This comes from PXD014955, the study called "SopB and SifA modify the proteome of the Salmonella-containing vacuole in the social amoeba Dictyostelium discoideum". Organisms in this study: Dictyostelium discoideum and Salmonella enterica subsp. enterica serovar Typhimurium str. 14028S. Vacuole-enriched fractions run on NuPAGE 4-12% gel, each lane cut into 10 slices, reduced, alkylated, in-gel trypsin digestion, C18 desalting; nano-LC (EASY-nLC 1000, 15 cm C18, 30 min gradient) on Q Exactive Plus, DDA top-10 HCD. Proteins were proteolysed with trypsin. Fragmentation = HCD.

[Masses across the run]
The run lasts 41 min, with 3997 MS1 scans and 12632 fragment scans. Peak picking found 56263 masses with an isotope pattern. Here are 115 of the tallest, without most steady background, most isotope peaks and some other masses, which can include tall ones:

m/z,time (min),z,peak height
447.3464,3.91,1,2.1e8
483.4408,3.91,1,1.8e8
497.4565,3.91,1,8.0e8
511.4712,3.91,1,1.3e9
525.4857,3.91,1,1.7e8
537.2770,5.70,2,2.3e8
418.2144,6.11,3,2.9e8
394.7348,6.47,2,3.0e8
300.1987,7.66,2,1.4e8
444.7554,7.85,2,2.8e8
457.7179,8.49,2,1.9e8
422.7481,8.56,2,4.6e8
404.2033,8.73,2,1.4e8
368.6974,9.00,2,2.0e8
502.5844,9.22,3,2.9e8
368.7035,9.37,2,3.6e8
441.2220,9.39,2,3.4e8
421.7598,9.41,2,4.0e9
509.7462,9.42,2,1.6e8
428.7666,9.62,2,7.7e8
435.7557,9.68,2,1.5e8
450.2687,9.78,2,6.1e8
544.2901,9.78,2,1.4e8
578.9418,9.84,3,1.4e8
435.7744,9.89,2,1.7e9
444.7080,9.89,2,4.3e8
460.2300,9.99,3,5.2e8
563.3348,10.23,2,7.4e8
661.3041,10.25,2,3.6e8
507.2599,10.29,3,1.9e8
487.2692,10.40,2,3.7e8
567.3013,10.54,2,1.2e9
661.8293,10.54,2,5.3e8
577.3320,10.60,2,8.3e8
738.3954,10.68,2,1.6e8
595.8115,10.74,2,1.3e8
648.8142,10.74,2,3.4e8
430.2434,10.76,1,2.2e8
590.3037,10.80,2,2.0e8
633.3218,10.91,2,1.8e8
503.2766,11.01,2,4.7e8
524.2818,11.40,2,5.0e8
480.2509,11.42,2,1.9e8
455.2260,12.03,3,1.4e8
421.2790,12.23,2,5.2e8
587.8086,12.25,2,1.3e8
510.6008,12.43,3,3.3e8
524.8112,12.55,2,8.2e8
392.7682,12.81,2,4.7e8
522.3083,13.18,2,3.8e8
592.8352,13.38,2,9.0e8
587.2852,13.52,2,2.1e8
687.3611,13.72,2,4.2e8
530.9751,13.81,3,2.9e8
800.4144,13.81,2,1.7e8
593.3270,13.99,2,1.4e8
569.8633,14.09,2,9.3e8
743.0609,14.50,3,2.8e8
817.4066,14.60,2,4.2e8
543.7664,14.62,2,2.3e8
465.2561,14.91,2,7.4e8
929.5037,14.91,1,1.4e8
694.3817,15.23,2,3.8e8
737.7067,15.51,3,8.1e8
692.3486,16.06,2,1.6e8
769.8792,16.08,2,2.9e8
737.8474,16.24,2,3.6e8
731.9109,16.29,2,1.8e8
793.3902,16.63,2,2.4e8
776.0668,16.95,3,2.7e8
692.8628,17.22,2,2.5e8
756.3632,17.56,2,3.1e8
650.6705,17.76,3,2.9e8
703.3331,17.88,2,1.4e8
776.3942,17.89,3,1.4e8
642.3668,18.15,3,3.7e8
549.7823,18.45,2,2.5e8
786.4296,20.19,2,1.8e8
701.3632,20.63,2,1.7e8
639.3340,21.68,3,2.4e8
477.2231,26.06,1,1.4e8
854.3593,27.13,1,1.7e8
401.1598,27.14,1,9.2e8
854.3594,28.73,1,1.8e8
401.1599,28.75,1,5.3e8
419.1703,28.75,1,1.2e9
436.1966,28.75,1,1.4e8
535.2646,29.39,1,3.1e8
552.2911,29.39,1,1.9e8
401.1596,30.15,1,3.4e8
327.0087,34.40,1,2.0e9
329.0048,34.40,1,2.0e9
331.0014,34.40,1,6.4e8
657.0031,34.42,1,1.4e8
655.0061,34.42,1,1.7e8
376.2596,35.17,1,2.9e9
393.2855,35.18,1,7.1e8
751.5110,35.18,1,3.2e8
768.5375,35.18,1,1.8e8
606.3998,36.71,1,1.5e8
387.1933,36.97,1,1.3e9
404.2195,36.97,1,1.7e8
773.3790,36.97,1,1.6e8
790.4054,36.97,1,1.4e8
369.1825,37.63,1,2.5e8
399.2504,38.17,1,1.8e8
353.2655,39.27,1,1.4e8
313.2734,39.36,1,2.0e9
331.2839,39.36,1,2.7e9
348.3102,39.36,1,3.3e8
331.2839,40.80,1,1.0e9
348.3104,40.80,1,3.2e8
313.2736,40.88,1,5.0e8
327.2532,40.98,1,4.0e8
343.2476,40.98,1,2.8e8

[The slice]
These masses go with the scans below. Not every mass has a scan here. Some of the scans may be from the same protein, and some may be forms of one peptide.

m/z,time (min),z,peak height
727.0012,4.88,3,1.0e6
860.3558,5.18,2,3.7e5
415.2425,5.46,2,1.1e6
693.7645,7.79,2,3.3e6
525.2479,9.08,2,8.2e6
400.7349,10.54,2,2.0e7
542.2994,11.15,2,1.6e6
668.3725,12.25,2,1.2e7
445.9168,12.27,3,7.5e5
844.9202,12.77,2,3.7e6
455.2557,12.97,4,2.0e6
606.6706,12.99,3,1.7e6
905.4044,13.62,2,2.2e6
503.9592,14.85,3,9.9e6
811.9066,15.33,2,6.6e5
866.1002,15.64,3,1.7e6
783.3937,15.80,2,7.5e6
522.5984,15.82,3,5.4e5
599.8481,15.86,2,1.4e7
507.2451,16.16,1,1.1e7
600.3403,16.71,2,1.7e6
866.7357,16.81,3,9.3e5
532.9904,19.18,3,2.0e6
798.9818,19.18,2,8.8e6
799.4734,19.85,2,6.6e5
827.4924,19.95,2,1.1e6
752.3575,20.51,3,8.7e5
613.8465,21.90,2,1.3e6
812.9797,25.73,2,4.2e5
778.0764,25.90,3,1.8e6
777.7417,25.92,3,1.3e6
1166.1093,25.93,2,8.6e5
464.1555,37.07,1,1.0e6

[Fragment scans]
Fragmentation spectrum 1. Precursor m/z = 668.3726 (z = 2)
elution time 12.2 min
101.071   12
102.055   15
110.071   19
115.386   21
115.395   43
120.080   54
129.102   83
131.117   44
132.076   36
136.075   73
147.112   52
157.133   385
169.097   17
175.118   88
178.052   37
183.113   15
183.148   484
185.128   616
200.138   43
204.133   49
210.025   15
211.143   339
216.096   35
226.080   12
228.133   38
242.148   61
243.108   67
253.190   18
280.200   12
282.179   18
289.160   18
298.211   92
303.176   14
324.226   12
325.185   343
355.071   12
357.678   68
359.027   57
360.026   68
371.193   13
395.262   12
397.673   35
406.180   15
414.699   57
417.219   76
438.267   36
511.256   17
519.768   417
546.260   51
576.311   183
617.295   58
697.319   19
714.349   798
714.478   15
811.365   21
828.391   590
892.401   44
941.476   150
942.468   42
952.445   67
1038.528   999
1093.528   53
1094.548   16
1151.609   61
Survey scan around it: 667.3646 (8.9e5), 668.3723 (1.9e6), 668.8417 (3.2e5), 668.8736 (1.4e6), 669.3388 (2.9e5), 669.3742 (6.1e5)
Putative peptide: AILPINPAENQR, secure, 99%
Protein: Clustered mitochondria protein homolog (clua, O15818)
Fragment ions:
ion	m/z
immonium Q	101.071
immonium E	102.055
a2	157.133
internal PA	169.097
y1	175.118
internal LP-CO	183.148
b2	185.128
internal IN-CO	200.138
internal LP	211.143
internal IN	228.133
internal NQ	243.108
b3-H2O	280.200
b3	298.211
y2	303.176
internal ILP	324.226
internal PIN	325.185
y6^2	357.678
b4	395.262
y7^2	414.699
y3	417.219
internal LPIN	438.267
y9-NH3^2	511.256
y9^2	519.768
y4	546.260
y10^2	576.311
y5	617.295
y6-NH3	697.319
y6	714.349
y7-NH3	811.365
y7	828.391
y8	941.476
y9	1038.528
y10	1151.609

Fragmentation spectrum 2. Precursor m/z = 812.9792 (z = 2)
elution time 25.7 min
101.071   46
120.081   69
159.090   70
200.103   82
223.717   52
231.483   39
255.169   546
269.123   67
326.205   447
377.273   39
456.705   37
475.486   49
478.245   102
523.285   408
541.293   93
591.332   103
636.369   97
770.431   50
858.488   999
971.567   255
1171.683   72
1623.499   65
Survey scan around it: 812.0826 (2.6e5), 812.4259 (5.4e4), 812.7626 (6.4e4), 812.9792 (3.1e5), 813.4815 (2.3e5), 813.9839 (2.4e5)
Putative peptide: [Formyl]-IIAQSLIPGILTTEK, probable, 90%
Protein: Clustered mitochondria protein homolog (clua, O15818)
Fragment ions:
ion	m/z
immonium Q	101.071
internal AQ	200.103
b2	255.169
b3	326.205
y4	478.245
b5-H2O	523.285
b5	541.293
y5	591.332
b6-H2O	636.369
y8	858.488
y9	971.567
y11	1171.683

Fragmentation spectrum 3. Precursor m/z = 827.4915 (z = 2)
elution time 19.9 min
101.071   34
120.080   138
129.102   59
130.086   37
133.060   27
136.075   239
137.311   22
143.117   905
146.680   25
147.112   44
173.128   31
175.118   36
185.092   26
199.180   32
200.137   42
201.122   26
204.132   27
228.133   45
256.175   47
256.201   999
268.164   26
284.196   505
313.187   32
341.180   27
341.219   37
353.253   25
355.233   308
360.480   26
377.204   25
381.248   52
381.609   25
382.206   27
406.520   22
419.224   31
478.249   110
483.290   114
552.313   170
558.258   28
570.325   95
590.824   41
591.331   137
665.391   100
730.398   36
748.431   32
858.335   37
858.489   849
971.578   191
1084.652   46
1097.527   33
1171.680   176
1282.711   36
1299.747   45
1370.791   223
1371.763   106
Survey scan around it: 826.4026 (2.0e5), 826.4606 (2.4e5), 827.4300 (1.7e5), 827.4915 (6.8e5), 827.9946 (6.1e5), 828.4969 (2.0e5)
Against scan 2, this peptide measures about 29.02 Da heavier. Recurring here: scan 2's y4, y5, y8, y9 and y11. Shifted by that mass: scan 2's b2 to 284.196, b3 to 355.233, b5 to 570.325.
Putative peptide: [Carbamidomethyl]-IIAQSLIPGILTTEK, favoured, 70%
Protein: Clustered mitochondria protein homolog (clua, O15818), if the peptide is right
Fragment ions:
ion	m/z
immonium Q	101.071
y1-H2O	129.102
y1-NH3	130.086
a1	143.117
y1	147.112
internal SL-CO	173.128
internal SL	201.122
a2	256.201
internal IPG	268.164
b2	284.196
internal IAQ	313.187
b3	355.233
y3	377.204
internal LIPG	381.248
y4	478.249
b4	483.290
b5-H2O	552.313
b5	570.325
y5	591.331
b6-H2O	665.391
y8	858.489
y9	971.578
y10	1084.652
y11	1171.680
y12-NH3	1282.711
y12	1299.747
y13	1370.791

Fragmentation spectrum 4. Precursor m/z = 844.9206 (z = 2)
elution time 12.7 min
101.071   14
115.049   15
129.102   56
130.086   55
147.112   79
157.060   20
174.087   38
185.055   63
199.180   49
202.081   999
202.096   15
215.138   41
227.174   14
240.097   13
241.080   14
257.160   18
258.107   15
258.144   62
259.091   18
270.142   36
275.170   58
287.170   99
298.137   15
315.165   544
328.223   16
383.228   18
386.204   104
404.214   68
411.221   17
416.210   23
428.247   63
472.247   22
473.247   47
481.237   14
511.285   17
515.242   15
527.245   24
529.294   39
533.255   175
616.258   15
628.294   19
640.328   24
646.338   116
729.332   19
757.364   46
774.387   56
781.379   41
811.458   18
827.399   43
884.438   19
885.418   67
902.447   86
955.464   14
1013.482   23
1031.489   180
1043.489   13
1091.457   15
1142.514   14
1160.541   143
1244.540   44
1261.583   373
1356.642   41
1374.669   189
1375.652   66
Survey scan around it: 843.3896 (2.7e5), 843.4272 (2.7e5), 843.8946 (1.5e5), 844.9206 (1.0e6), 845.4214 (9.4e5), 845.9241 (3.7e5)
Putative peptide: SNILTEEQQLEEQK, secure, 99%
Protein: Clustered mitochondria protein homolog (clua, O15818)
Fragment ions:
ion	m/z
immonium Q	101.071
y1-H2O	129.102
y1-NH3	130.086
y1	147.112
a2	174.087
b2-NH3	185.055
internal IL-CO	199.180
b2	202.081
internal LT	215.138
internal IL	227.174
internal EQ-H2O	240.097
internal EE-H2O	241.080
y2-H2O	257.160
internal EQ	258.107
y2-NH3	258.144
internal EE	259.091
y2	275.170
a3	287.170
b3-NH3	298.137
b3	315.165
internal ILT	328.223
y3-H2O	386.204
y3	404.214
b4-NH3	411.221
b4	428.247
b5-H2O	511.285
y4-H2O	515.242
b5	529.294
y4	533.255
b6-H2O	640.328
y5	646.338
y6-NH3	757.364
y6	774.387
y7-H2O	884.438
y7-NH3	885.418
y7	902.447
y8-H2O	1013.482
y8	1031.489
b9	1043.489
y9-H2O	1142.514
y9	1160.541
y10-NH3	1244.540
y10	1261.583
y11-H2O	1356.642
y11	1374.669

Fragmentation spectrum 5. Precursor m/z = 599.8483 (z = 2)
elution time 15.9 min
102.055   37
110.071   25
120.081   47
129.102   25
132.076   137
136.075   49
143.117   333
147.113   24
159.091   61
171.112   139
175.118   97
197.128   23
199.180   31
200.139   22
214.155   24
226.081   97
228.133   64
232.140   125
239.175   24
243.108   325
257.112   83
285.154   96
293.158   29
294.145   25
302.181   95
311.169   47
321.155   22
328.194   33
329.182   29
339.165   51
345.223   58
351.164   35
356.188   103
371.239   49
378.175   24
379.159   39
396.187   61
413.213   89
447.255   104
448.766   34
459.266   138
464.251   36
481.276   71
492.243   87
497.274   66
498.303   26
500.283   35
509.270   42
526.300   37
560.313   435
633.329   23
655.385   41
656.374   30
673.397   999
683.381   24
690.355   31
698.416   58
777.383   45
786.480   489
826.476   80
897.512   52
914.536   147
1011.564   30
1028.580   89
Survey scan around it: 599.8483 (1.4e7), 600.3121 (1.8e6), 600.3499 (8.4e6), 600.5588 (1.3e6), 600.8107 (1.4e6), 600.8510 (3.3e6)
Putative peptide: GLNQILTNIGR, secure, 99%
Protein: Clustered mitochondria protein homolog (clua, O15818)
Fragment ions:
ion	m/z
a2	143.117
b2	171.112
y1	175.118
internal LN-CO	200.139
internal LN	228.133
y2	232.140
internal NQ	243.108
b3	285.154
internal LTN-H2O	311.169
y3-NH3	328.194
internal LTN	329.182
y3	345.223
b4-NH3	396.187
b4	413.213
y8-H2O^2	448.766
y4	459.266
a5	498.303
b5-NH3	509.270
b5	526.300
y5	560.313
y6-H2O	655.385
y6-NH3	656.374
y6	673.397
y7	786.480
y8-NH3	897.512
y8	914.536
y9-NH3	1011.564
y9	1028.580

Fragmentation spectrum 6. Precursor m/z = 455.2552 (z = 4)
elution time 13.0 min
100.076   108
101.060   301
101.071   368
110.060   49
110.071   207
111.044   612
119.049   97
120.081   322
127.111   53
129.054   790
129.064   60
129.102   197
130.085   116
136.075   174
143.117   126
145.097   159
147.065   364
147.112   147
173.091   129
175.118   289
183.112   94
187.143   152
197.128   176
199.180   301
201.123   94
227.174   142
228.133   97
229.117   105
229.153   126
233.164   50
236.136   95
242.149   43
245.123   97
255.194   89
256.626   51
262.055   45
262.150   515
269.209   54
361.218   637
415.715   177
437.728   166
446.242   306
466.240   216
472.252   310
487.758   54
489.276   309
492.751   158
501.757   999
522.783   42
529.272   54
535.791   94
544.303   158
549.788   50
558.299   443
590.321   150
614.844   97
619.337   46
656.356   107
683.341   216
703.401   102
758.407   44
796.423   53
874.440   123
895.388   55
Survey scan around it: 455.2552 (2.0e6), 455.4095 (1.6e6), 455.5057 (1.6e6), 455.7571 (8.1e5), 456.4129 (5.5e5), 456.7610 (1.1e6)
Putative peptide: ATINHSLHQLLTQVSR, secure, 99%
Protein: Clustered mitochondria protein homolog (clua, O15818)
Fragment ions:
ion	m/z
immonium Q	101.071
immonium H	110.071
a2	145.097
b2	173.091
y1	175.118
internal SL-H2O	183.112
internal LL-CO	199.180
internal SL	201.123
internal LL	227.174
internal IN	228.133
y4-H2O^2	236.136
internal QL	242.149
y2-NH3	245.123
y2	262.150
y3	361.218
b8^2	437.728
internal TINH	466.240
y4-NH3	472.252
y4	489.276
b9-H2O^2	492.751
b9^2	501.757
b10-NH3^2	549.788
b10^2	558.299
y5	590.321
b11^2	614.844
b12-H2O^2	656.356
y6	703.401
y13-NH3^2	758.407

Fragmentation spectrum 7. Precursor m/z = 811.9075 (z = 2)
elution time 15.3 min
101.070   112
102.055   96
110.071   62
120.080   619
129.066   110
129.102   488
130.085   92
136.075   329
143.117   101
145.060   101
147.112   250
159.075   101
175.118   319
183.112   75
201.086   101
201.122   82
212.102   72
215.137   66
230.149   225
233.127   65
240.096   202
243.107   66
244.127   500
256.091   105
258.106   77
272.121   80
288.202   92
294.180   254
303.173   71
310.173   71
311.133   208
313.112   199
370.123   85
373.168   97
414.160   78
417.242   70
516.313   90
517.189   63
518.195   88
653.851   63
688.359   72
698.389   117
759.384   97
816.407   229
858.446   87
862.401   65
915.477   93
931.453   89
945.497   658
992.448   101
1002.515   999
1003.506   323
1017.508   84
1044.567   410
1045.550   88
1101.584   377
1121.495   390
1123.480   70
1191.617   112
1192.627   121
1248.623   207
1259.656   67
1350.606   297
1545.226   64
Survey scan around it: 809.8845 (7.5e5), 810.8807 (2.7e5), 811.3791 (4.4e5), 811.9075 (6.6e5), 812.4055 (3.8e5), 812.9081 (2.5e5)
Putative peptide: GTDTFVSVQD[Carbamidomethyl]VELR, favoured, 65%; GTD[Carbamidomethyl]TFVSVQDVELR, outside chance, 20%
The site of the modification is ambiguous.
Protein: Clustered mitochondria protein homolog (clua, O15818)
Fragment ions, assuming the first:
ion	m/z
immonium Q	101.070
immonium E	102.055
immonium F	120.080
b2	159.075
y1	175.118
b3-H2O	256.091
y2	288.202
y3	417.242
y4	516.313
y5	688.359
y6	816.407
y7	915.477
y8	1002.515
y9	1101.584

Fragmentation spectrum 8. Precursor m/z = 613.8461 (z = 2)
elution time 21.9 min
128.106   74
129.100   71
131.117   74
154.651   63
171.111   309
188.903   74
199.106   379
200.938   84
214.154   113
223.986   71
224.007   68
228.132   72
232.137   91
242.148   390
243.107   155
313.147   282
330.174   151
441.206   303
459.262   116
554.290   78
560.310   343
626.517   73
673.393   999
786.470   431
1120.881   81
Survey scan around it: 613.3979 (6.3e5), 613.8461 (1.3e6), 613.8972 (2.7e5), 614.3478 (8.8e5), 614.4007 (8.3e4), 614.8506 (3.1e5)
Against scan 5, the neutral mass is about 28.00 Da heavier. The peaks in common include scan 5's y2, y4, y5, y6 and y7. Moved by the same mass: that scan's b2 to 199.106, b3 to 313.147, b4 to 441.206, b5 to 554.290.
Putative peptide: [Formyl]-GLNQILTNIGR, probable, 85%
Protein: Clustered mitochondria protein homolog (clua, O15818)
Fragment ions:
ion	m/z
a2	171.111
b2	199.106
internal QI-CO	214.154
internal LN	228.132
y2	232.137
internal QI	242.148
internal NQ	243.107
b3	313.147
b4	441.206
y4	459.262
b5	554.290
y5	560.310
y6	673.393
y7	786.470

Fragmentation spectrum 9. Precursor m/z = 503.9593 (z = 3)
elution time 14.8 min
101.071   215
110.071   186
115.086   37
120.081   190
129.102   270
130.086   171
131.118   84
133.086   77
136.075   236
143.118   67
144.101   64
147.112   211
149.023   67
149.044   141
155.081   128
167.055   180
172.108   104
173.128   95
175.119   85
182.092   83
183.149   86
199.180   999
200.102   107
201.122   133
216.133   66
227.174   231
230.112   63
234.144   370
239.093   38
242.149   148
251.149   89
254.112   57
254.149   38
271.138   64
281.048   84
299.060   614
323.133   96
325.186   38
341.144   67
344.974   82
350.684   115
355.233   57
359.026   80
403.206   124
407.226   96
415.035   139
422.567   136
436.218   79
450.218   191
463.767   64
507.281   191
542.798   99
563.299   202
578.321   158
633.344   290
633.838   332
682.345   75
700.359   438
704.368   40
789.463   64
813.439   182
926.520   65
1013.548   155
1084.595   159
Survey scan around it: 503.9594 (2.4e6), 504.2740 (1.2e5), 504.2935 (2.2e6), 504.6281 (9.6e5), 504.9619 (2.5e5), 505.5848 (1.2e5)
Putative peptide: LLQAASLLHLSESK, secure, 99%
Protein: Clustered mitochondria protein homolog (clua, O15818)
Fragment ions:
ion	m/z
immonium Q	101.071
immonium H	110.071
y1-H2O	129.102
y1-NH3	130.086
y1	147.112
internal QA-CO	172.108
internal SL-CO	173.128
a2	199.180
internal QA	200.102
internal SL	201.122
y2-H2O	216.133
b2	227.174
internal AAS	230.112
y2	234.144
internal LQ	242.149
internal LH	251.149
internal QAA	271.138
y6^2	350.684
b3	355.233
y7^2	407.226
y4	450.218
y8^2	463.767
y9^2	507.281
y10^2	542.798
y5	563.299
y11^2	578.321
y12-H2O^2	633.344
y12-NH3^2	633.838
y6-H2O	682.345
y6	700.359
y7	813.439
y8	926.520
y9	1013.548
y10	1084.595

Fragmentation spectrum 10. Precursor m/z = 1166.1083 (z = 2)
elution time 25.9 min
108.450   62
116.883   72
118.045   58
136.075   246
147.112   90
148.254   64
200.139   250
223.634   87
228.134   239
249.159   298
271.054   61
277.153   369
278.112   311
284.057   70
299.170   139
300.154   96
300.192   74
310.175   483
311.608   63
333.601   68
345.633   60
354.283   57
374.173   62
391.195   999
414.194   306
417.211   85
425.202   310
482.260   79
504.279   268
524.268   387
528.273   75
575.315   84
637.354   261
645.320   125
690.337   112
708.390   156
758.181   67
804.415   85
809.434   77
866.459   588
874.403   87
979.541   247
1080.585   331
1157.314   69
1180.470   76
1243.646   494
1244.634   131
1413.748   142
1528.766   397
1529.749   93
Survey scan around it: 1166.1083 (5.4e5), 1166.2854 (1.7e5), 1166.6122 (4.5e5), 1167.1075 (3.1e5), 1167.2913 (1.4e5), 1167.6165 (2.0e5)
Putative peptide: LYNLADIDGLYTLGTAIVDYK, secure, 99%
Protein: Clustered mitochondria protein homolog (clua, O15818)
Fragment ions:
ion	m/z
immonium Y	136.075
y1	147.112
internal NL-CO	200.139
internal NL	228.134
a2	249.159
b2	277.153
internal YN	278.112
internal NLA	299.170
internal LAD	300.154
y2	310.175
b3-NH3	374.173
b3	391.195
internal NLAD	414.194
y3	425.202
b4	504.279
y4	524.268
b5	575.315
y5	637.354
b6	690.337
y6	708.390
y7	809.434
y8	866.459
y9	979.541
y10	1080.585
y11	1243.646
y13	1413.748
y14	1528.766

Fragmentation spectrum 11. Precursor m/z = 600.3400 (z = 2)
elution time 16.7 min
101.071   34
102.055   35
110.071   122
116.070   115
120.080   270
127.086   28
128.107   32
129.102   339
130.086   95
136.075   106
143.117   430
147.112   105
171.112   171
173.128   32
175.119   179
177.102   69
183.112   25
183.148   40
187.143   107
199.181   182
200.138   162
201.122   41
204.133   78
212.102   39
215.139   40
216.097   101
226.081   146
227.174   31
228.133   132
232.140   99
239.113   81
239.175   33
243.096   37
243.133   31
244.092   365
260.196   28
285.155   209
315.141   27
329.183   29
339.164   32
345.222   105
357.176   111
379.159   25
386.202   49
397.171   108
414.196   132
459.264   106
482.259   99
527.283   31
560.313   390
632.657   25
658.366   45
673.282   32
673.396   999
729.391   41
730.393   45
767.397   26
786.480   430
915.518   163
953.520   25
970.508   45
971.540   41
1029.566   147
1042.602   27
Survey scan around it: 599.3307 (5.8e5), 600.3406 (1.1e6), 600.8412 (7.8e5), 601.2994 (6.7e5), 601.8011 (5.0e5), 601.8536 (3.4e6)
Compared with scan 5, this peptide measures about 0.98 Da heavier. Shared peaks include that scan's b3, y1, y2, y3, y4, y5, y6 and y7. Moved by the same mass: that scan's b4 to 414.196, b5 to 527.283, y8 to 915.518, y9 to 1029.566.
Putative peptide: GLNQ[Deamidated]ILTNIGR, secure, 99%
Protein: Clustered mitochondria protein homolog (clua, O15818)
Fragment ions:
ion	m/z
a2	143.117
b2	171.112
y1	175.119
internal LT-CO	187.143
internal IL-CO	199.181
internal LN-CO	200.138
internal LT	215.139
internal TN	216.097
internal IL	227.174
internal LN	228.133
y2	232.140
internal Q[Deamidated]I	243.133
internal NQ[Deamidated]	244.092
b3	285.155
internal LTN	329.183
y3	345.222
internal LNQ[Deamidated]	357.176
a4	386.202
b4-NH3	397.171
b4	414.196
y4	459.264
b5	527.283
y5	560.313
y6	673.396
y7	786.480
y8	915.518
y9	1029.566

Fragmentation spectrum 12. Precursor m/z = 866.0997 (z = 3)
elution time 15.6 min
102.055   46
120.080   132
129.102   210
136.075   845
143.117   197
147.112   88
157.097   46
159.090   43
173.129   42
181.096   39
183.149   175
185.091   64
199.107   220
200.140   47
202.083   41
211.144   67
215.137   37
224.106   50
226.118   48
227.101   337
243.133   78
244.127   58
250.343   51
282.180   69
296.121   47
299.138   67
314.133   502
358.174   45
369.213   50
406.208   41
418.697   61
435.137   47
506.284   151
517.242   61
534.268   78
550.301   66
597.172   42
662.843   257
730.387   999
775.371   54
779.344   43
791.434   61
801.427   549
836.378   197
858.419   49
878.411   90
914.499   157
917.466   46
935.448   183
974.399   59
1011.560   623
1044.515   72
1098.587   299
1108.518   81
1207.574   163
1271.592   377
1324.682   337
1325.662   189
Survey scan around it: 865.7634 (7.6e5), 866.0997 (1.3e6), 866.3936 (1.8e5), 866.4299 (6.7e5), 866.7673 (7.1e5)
Putative peptide: GIDKPM[Oxidation]LSSYYPESPIAPVQC[Carbamidomethyl]VK as its M+1 isotope, probable, 90%
Protein: Clustered mitochondria protein homolog (clua, O15818)
Fragment ions:
ion	m/z
immonium E	102.055
y1-H2O	129.102
immonium Y	136.075
a2	143.117
y1	147.112
internal SP-CO	157.097
internal PI-CO	183.149
internal SP	185.091
b4-NH3^2	199.107
internal PI	211.144
internal PE	227.101
internal DK	244.127
internal PIA	282.180
internal PES-H2O	296.121
internal PES	314.133
internal SPIA	369.213
y3	406.208
y9^2	506.284
y4-NH3	517.242
y4	534.268
y12^2	662.843
y6	730.387
y7	801.427
y8	914.499
y9	1011.560
y10	1098.587
b10	1108.518
b11	1271.592
y12	1324.682

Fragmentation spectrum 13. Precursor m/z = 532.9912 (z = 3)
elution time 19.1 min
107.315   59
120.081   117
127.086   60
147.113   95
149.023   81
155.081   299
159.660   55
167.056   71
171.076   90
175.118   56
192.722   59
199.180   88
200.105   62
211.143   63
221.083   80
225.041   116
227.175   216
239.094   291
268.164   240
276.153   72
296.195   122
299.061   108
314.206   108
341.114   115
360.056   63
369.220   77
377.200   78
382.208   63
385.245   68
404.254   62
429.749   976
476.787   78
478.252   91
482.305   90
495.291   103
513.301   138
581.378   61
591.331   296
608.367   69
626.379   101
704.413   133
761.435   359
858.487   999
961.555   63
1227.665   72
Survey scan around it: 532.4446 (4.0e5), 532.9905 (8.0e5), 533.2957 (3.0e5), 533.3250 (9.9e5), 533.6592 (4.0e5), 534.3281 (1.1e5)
Relative to scan 2, this peptide measures about 27.99 Da lighter. Shared peaks include that scan's y4, y5 and y8. Shifted by that mass: scan 2's b2 to 227.175, b5 to 513.301.
Putative peptide: IIAQSLIPGILTTEK, secure, 99%
Protein: Clustered mitochondria protein homolog (clua, O15818)
Fragment ions:
ion	m/z
internal PG-CO	127.086
y1	147.113
internal PG	155.081
a2	199.180
internal IP	211.143
b2	227.175
internal IPG	268.164
y2	276.153
internal SLI-H2O	296.195
internal SLI	314.206
y3	377.200
internal GILT	385.245
y8^2	429.749
y4	478.252
b5-H2O	495.291
b5	513.301
y5	591.331
b6-H2O	608.367
b6	626.379
y6	704.413
y7	761.435
y8	858.487

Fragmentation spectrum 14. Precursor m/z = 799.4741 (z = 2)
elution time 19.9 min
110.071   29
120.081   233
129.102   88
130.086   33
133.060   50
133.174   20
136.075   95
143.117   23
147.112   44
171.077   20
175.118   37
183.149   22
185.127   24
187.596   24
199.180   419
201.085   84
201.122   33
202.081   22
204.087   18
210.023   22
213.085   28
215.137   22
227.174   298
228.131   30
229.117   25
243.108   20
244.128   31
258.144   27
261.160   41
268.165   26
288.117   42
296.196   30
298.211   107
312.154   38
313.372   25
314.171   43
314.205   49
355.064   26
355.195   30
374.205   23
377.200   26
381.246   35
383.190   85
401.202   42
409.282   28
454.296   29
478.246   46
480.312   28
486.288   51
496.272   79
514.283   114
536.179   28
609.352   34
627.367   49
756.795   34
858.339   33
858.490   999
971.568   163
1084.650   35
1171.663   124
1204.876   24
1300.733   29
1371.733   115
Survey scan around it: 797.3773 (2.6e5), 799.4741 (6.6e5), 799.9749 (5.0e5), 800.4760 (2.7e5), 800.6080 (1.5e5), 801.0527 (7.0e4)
Against scan 13, the neutral mass is about 0.98 Da heavier. Recurring here: that scan's b2, y1, y3, y4 and y8. Moved by the same mass: scan 13's b5 to 514.283, b6 to 627.367.
Putative peptide: IIAQ[Deamidated]SLIPGILTTEK, secure, 98%
Protein: Clustered mitochondria protein homolog (clua, O15818)
Fragment ions:
ion	m/z
y1-H2O	129.102
y1-NH3	130.086
y1	147.112
internal IA	185.127
a2	199.180
internal AQ[Deamidated]	201.085
internal SL	201.122
internal LT	215.137
b2	227.174
y2-H2O	258.144
internal IPG	268.165
internal AQ[Deamidated]S	288.117
internal SLI-H2O	296.196
b3	298.211
internal IAQ[Deamidated]	314.171
internal SLI	314.205
y3	377.200
internal LIPG	381.246
internal IAQ[Deamidated]S	401.202
y4	478.246
y9^2	486.288
b5-H2O	496.272
b5	514.283
b6-H2O	609.352
b6	627.367
y8	858.490
y9	971.568
y10	1084.650
y12	1300.733

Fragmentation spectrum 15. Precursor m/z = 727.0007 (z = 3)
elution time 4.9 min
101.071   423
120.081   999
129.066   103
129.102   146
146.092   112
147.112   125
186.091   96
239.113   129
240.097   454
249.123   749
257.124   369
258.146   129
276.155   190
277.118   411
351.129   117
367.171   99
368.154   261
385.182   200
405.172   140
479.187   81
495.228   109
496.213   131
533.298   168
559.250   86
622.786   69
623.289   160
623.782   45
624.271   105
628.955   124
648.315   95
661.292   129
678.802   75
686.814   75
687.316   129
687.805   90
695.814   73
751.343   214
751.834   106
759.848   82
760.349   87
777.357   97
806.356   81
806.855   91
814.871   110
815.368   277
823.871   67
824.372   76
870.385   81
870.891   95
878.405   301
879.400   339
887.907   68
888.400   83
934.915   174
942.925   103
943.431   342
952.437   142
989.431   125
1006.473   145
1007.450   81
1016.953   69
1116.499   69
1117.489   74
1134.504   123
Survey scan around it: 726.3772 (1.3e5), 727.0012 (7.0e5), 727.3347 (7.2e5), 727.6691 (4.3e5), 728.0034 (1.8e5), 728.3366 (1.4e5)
Putative peptide: FEQQQQQQQQTEDKEEK, secure, 99%
Protein: Clustered mitochondria protein homolog (clua, O15818)
Fragment ions:
ion	m/z
immonium Q	101.071
immonium F	120.081
y1-H2O	129.102
y1	147.112
a2	249.123
internal QQ	257.124
y2-H2O	258.146
y2	276.155
b2	277.118
internal QQQ	385.182
b3	405.172
y8-NH3^2	495.228
y4	533.298
y9-NH3^2	559.250
y10-H2O^2	622.786
y10-NH3^2	623.289
y5	648.315
b5	661.292
y11-H2O^2	686.814
y11-NH3^2	687.316
y11^2	695.814
y12-NH3^2	751.343
y12^2	759.848
y6-NH3	760.349
y6	777.357
y13-H2O^2	814.871
y13-NH3^2	815.368
y13^2	823.871
y13^2 iso1	824.372
y7	878.405
b14-NH3^2	879.400
b14^2	887.907
y15-H2O^2	942.925
b15-H2O^2	943.431
b15^2	952.437
y8-NH3	989.431
y8	1006.473
y16-H2O^2	1007.450
b16^2	1016.953
y9-H2O	1116.499
y9-NH3	1117.489

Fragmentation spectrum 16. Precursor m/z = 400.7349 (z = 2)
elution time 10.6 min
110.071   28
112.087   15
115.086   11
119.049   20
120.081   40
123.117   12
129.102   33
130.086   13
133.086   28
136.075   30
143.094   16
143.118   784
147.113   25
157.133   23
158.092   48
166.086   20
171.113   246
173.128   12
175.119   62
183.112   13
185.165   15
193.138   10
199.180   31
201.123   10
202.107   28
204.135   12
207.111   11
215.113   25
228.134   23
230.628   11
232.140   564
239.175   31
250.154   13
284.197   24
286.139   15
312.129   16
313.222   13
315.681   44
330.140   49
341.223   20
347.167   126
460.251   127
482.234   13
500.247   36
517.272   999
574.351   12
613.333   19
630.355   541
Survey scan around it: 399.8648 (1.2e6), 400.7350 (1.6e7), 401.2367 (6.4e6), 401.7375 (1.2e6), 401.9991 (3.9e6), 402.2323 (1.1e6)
Putative peptide: GIIGIDGR, secure, 99%
Protein: Clustered mitochondria protein homolog (clua, O15818)
Fragment ions:
ion	m/z
immonium R-NH3	112.087
a2	143.118
y1-NH3	158.092
b2	171.113
y1	175.119
y2-NH3	215.113
y4^2	230.628
y2	232.140
b3	284.197
internal GID	286.139
y6^2	315.681
y3-NH3	330.140
y3	347.167
y4	460.251
y5-NH3	500.247
y5	517.272
y6-NH3	613.333
y6	630.355

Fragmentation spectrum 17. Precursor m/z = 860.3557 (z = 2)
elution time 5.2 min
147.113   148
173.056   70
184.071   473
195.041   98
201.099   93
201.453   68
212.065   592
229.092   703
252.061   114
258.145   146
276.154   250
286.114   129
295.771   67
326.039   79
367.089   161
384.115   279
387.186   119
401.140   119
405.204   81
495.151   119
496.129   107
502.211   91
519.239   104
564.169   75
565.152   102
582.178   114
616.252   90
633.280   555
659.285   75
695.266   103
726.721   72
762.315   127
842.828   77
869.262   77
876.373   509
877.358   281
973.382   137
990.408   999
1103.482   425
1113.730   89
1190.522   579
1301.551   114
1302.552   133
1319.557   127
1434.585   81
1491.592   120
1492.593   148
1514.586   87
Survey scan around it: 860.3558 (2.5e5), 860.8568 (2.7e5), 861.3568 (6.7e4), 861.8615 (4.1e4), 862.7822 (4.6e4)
Putative peptide: NNGDESLNNENNEEK, secure, 99%
Protein: Clustered mitochondria protein homolog (clua, O15818)
Fragment ions:
ion	m/z
y1	147.113
internal GD	173.056
a2	201.099
b2-NH3	212.065
b2	229.092
y2-H2O	258.145
y2	276.154
b3	286.114
b4-NH3	384.115
y3-H2O	387.186
b4	401.140
y3	405.204
y4-NH3	502.211
y4	519.239
y5-NH3	616.252
y5	633.280
y6	762.315
y7	876.373
y8-NH3	973.382
y8	990.408
y9	1103.482
y10	1190.522
y11-H2O	1301.551
y11-NH3	1302.552
y11	1319.557
y12	1434.585
y13	1491.592
y13 iso1	1492.593

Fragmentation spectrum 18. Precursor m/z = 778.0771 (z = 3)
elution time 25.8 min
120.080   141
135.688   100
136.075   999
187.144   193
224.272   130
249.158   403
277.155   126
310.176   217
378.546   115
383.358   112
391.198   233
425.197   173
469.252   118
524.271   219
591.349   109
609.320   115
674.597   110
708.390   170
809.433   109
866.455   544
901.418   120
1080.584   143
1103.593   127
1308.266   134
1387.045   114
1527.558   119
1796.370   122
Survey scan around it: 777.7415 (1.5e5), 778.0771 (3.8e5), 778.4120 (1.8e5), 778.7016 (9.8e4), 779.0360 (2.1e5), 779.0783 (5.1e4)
Putative peptide: LYNLADIDGLYTLGTAIVDYK as its M+1 isotope, probable, 90%
Protein: Clustered mitochondria protein homolog (clua, O15818)
Fragment ions:
ion	m/z
immonium Y	136.075
a2	249.158
b2	277.155
y2	310.176
b3	391.198
y3	425.197
y4	524.271
y6	708.390
y7	809.433
y8	866.455
b8-NH3	901.418
y10	1080.584

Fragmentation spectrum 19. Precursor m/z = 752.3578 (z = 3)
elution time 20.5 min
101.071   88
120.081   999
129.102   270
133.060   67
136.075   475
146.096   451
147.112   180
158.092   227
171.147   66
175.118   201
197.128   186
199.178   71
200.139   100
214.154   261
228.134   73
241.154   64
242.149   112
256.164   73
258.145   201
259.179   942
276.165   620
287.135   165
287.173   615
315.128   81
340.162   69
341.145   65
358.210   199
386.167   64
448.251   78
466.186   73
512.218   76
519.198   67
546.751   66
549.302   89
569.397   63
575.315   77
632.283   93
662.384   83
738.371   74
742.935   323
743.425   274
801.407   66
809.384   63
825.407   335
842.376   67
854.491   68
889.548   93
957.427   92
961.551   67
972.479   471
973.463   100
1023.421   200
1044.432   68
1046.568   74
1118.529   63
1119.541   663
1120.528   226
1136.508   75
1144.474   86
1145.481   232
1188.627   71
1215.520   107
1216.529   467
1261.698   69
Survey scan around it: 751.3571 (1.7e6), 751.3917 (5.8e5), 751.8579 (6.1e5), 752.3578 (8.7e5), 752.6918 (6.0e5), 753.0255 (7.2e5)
Putative peptide: SHM[Oxidation]FLYNNIFFSYALDTR, secure, 99%
Protein: Clustered mitochondria protein homolog (clua, O15818)
Fragment ions:
ion	m/z
immonium F	120.081
immonium Y	136.075
y1-NH3	158.092
y1	175.118
y2	276.165
b8^2	512.218
b4	519.198
y5	575.315
b5	632.283
y6	738.371
y7	825.407
y8	972.479
b8	1023.421
y9	1119.541
b9	1136.508

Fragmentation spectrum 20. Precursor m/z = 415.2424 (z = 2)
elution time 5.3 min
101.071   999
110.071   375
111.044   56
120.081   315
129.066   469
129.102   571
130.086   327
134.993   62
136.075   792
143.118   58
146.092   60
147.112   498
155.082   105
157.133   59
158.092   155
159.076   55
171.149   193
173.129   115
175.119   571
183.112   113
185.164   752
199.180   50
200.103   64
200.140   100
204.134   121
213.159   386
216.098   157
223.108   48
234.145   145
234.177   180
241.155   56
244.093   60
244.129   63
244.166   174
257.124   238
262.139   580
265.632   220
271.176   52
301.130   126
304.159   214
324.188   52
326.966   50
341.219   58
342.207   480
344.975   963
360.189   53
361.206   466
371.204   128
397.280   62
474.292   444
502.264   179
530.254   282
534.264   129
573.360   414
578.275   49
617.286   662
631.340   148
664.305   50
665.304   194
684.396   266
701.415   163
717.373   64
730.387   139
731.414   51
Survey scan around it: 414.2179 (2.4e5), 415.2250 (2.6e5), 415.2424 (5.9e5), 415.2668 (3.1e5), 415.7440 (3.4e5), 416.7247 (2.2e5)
Putative peptide: GAQVIVDK, secure, 99%
Protein: Clustered mitochondria protein homolog (clua, O15818)
Fragment ions:
ion	m/z
a2	101.071
b2	129.066
y1-H2O	129.102
y1-NH3	130.086
y1	147.112
y2-H2O	244.129
b3	257.124
y2	262.139
internal QVI	341.219
y6-H2O^2	342.207
y3	361.206
y4	474.292
y5	573.360
y6-NH3	684.396
y6	701.415

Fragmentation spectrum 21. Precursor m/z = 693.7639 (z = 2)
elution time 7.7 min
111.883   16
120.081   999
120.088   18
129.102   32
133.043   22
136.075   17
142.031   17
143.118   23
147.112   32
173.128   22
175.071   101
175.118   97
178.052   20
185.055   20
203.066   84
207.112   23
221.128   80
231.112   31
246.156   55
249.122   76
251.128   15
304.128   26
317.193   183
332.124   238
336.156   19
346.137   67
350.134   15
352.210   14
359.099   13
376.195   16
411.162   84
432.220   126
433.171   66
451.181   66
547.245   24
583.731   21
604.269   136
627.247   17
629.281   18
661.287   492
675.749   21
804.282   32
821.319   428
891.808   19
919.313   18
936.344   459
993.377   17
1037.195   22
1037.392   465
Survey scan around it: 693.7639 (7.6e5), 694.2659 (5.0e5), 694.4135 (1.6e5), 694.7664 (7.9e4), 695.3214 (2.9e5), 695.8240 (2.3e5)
Putative peptide: DSFTDC[Carbamidomethyl]GGDDAAR, secure, 99%
Protein: Clustered mitochondria protein homolog (clua, O15818)
Fragment ions:
ion	m/z
immonium F	120.081
immonium C(cam)	133.043
a2	175.071
y1	175.118
b2-H2O	185.055
b2	203.066
internal FT-CO	221.128
internal FT-H2O	231.112
y2	246.156
internal FT	249.122
y3	317.193
b3-H2O	332.124
internal SFT	336.156
b3	350.134
y8^2	411.162
y4	432.220
b4-H2O	433.171
b4	451.181
y5	547.245
y11-H2O^2	583.731
y6	604.269
y12-H2O^2	627.247
y7	661.287
y8	821.319
y9-NH3	919.313
y9	936.344
y10	1037.392

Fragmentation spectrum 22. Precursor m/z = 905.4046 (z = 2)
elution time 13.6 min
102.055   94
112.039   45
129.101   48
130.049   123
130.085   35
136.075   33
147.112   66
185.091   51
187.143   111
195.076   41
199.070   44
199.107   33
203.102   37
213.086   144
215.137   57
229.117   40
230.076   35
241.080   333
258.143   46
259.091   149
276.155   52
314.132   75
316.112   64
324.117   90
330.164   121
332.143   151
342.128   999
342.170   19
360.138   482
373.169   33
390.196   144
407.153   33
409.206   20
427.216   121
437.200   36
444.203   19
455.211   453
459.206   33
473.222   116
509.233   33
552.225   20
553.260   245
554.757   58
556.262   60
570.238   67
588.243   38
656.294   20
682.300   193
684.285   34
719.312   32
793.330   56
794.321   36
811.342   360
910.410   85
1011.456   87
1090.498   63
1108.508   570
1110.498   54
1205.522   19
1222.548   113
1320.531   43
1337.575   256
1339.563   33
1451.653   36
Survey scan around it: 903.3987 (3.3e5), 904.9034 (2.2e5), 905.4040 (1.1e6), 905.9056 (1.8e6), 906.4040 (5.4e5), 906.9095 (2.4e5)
Putative peptide: [Acetyl]-SETIDNPTVEEYNEK, secure, 99%
Protein: Clustered mitochondria protein homolog (clua, O15818)
Fragment ions:
ion	m/z
a1	102.055
y1-H2O	129.101
b1	130.049
y1-NH3	130.085
immonium Y	136.075
y1	147.112
internal TI-CO	187.143
internal PT	199.107
internal TI	215.137
internal ID	229.117
internal DN	230.076
b2-H2O	241.080
y2-H2O	258.143
b2	259.091
y2	276.155
internal TID	330.164
a3	332.143
b3-H2O	342.128
b3	360.138
y3-NH3	373.169
y3	390.196
internal EYN	407.153
internal PTVE	427.216
internal TIDN	444.203
b4-H2O	455.211
internal ETID	459.206
b4	473.222
y4	553.260
y9^2	554.757
internal PTVEE	556.262
b5-H2O	570.238
b5	588.243
y5	682.300
b6-H2O	684.285
y6-H2O	793.330
y6-NH3	794.321
y6	811.342
y7	910.410
y8	1011.456
y9-H2O	1090.498
y9	1108.508
b10-H2O	1110.498
y10-NH3	1205.522
y10	1222.548
y11	1337.575

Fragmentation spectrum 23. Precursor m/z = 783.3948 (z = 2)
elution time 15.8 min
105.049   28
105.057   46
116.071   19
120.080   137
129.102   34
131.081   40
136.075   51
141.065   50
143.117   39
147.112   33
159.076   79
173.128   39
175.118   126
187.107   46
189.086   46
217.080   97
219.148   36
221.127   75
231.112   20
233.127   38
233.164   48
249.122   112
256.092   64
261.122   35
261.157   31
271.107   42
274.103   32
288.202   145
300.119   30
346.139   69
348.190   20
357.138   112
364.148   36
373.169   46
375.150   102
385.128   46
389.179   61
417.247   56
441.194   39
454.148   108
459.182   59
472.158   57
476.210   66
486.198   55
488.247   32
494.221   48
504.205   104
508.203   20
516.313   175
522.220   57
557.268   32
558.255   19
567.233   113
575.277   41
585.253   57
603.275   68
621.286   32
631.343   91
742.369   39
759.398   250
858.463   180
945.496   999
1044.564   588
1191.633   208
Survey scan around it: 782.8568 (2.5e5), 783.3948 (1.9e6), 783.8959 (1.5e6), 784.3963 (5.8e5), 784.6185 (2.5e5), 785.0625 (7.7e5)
Putative peptide: GTDTFVSVQDVELR, secure, 99%
Protein: Clustered mitochondria protein homolog (clua, O15818)
Fragment ions:
ion	m/z
immonium F	120.080
a2	131.081
b2-H2O	141.065
b2	159.076
y1	175.118
internal VS	187.107
internal TD-CO	189.086
internal TD	217.080
internal TF-CO	221.127
internal TF-H2O	231.112
internal TF	249.122
b3-H2O	256.092
b3	274.103
y2	288.202
internal DTF-H2O	346.139
internal TFV	348.190
b4-H2O	357.138
internal DTF	364.148
b4	375.150
y3	417.247
a5	494.221
b5-H2O	504.205
y4	516.313
b5	522.220
b6-H2O	603.275
b6	621.286
y5	631.343
y6-NH3	742.369
y6	759.398
y7	858.463
y8	945.496
y9	1044.564
y10	1191.633

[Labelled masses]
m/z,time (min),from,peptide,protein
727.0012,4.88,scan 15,FEQQQQQQQQTEDKEEK,clua
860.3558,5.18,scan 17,NNGDESLNNENNEEK,clua
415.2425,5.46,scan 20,GAQVIVDK,clua
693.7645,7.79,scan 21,DSFTDC[Carbamidomethyl]GGDDAAR,clua
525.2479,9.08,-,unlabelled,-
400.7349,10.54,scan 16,GIIGIDGR,clua
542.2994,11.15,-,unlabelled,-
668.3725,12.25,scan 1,AILPINPAENQR,clua
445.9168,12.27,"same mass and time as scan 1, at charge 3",AILPINPAENQR,clua
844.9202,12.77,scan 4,SNILTEEQQLEEQK,clua
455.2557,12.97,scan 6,ATINHSLHQLLTQVSR,clua
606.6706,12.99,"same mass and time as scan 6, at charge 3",ATINHSLHQLLTQVSR,clua
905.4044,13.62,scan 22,[Acetyl]-SETIDNPTVEEYNEK,clua
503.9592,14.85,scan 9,LLQAASLLHLSESK,clua
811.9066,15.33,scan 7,GTDTFVSVQD[Carbamidomethyl]VELR (site uncertain),clua
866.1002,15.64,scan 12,GIDKPM[Oxidation]LSSYYPESPIAPVQC[Carbamidomethyl]VK as its M+1 isotope,clua
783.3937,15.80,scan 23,GTDTFVSVQDVELR,clua
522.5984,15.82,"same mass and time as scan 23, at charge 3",GTDTFVSVQDVELR,clua
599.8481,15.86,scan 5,GLNQILTNIGR,clua
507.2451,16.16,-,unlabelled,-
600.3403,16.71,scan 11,GLNQ[Deamidated]ILTNIGR,clua
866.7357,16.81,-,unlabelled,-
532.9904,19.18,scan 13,IIAQSLIPGILTTEK,clua
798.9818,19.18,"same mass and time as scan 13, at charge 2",IIAQSLIPGILTTEK,clua
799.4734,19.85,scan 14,IIAQ[Deamidated]SLIPGILTTEK,clua
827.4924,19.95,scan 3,[Carbamidomethyl]-IIAQSLIPGILTTEK (uncertain),"clua, if the peptide is right"
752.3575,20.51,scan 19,SHM[Oxidation]FLYNNIFFSYALDTR,clua
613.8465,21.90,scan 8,[Formyl]-GLNQILTNIGR,clua
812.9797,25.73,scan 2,[Formyl]-IIAQSLIPGILTTEK,clua
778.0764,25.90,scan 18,LYNLADIDGLYTLGTAIVDYK as its M+1 isotope,clua
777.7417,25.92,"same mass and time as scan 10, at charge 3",LYNLADIDGLYTLGTAIVDYK,clua
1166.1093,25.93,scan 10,LYNLADIDGLYTLGTAIVDYK,clua
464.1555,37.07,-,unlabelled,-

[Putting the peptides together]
- Scans 1, 2, 4, 5, 6, 7, 8, 9, 10, 11, 12, 13, 14, 15, 16, 17, 18, 19, 20, 21, 22 and 23: 16 peptides of Clustered mitochondria protein homolog (clua, O15818). These scans cover residues 2-16, 159-172, 175-191, 215-229, 246-268, 328-343, 348-358, 388-401, 446-496, 508-528, 532-546, 592-605 and 625-632 of its 1320 residues. Scan 3 may belong here too.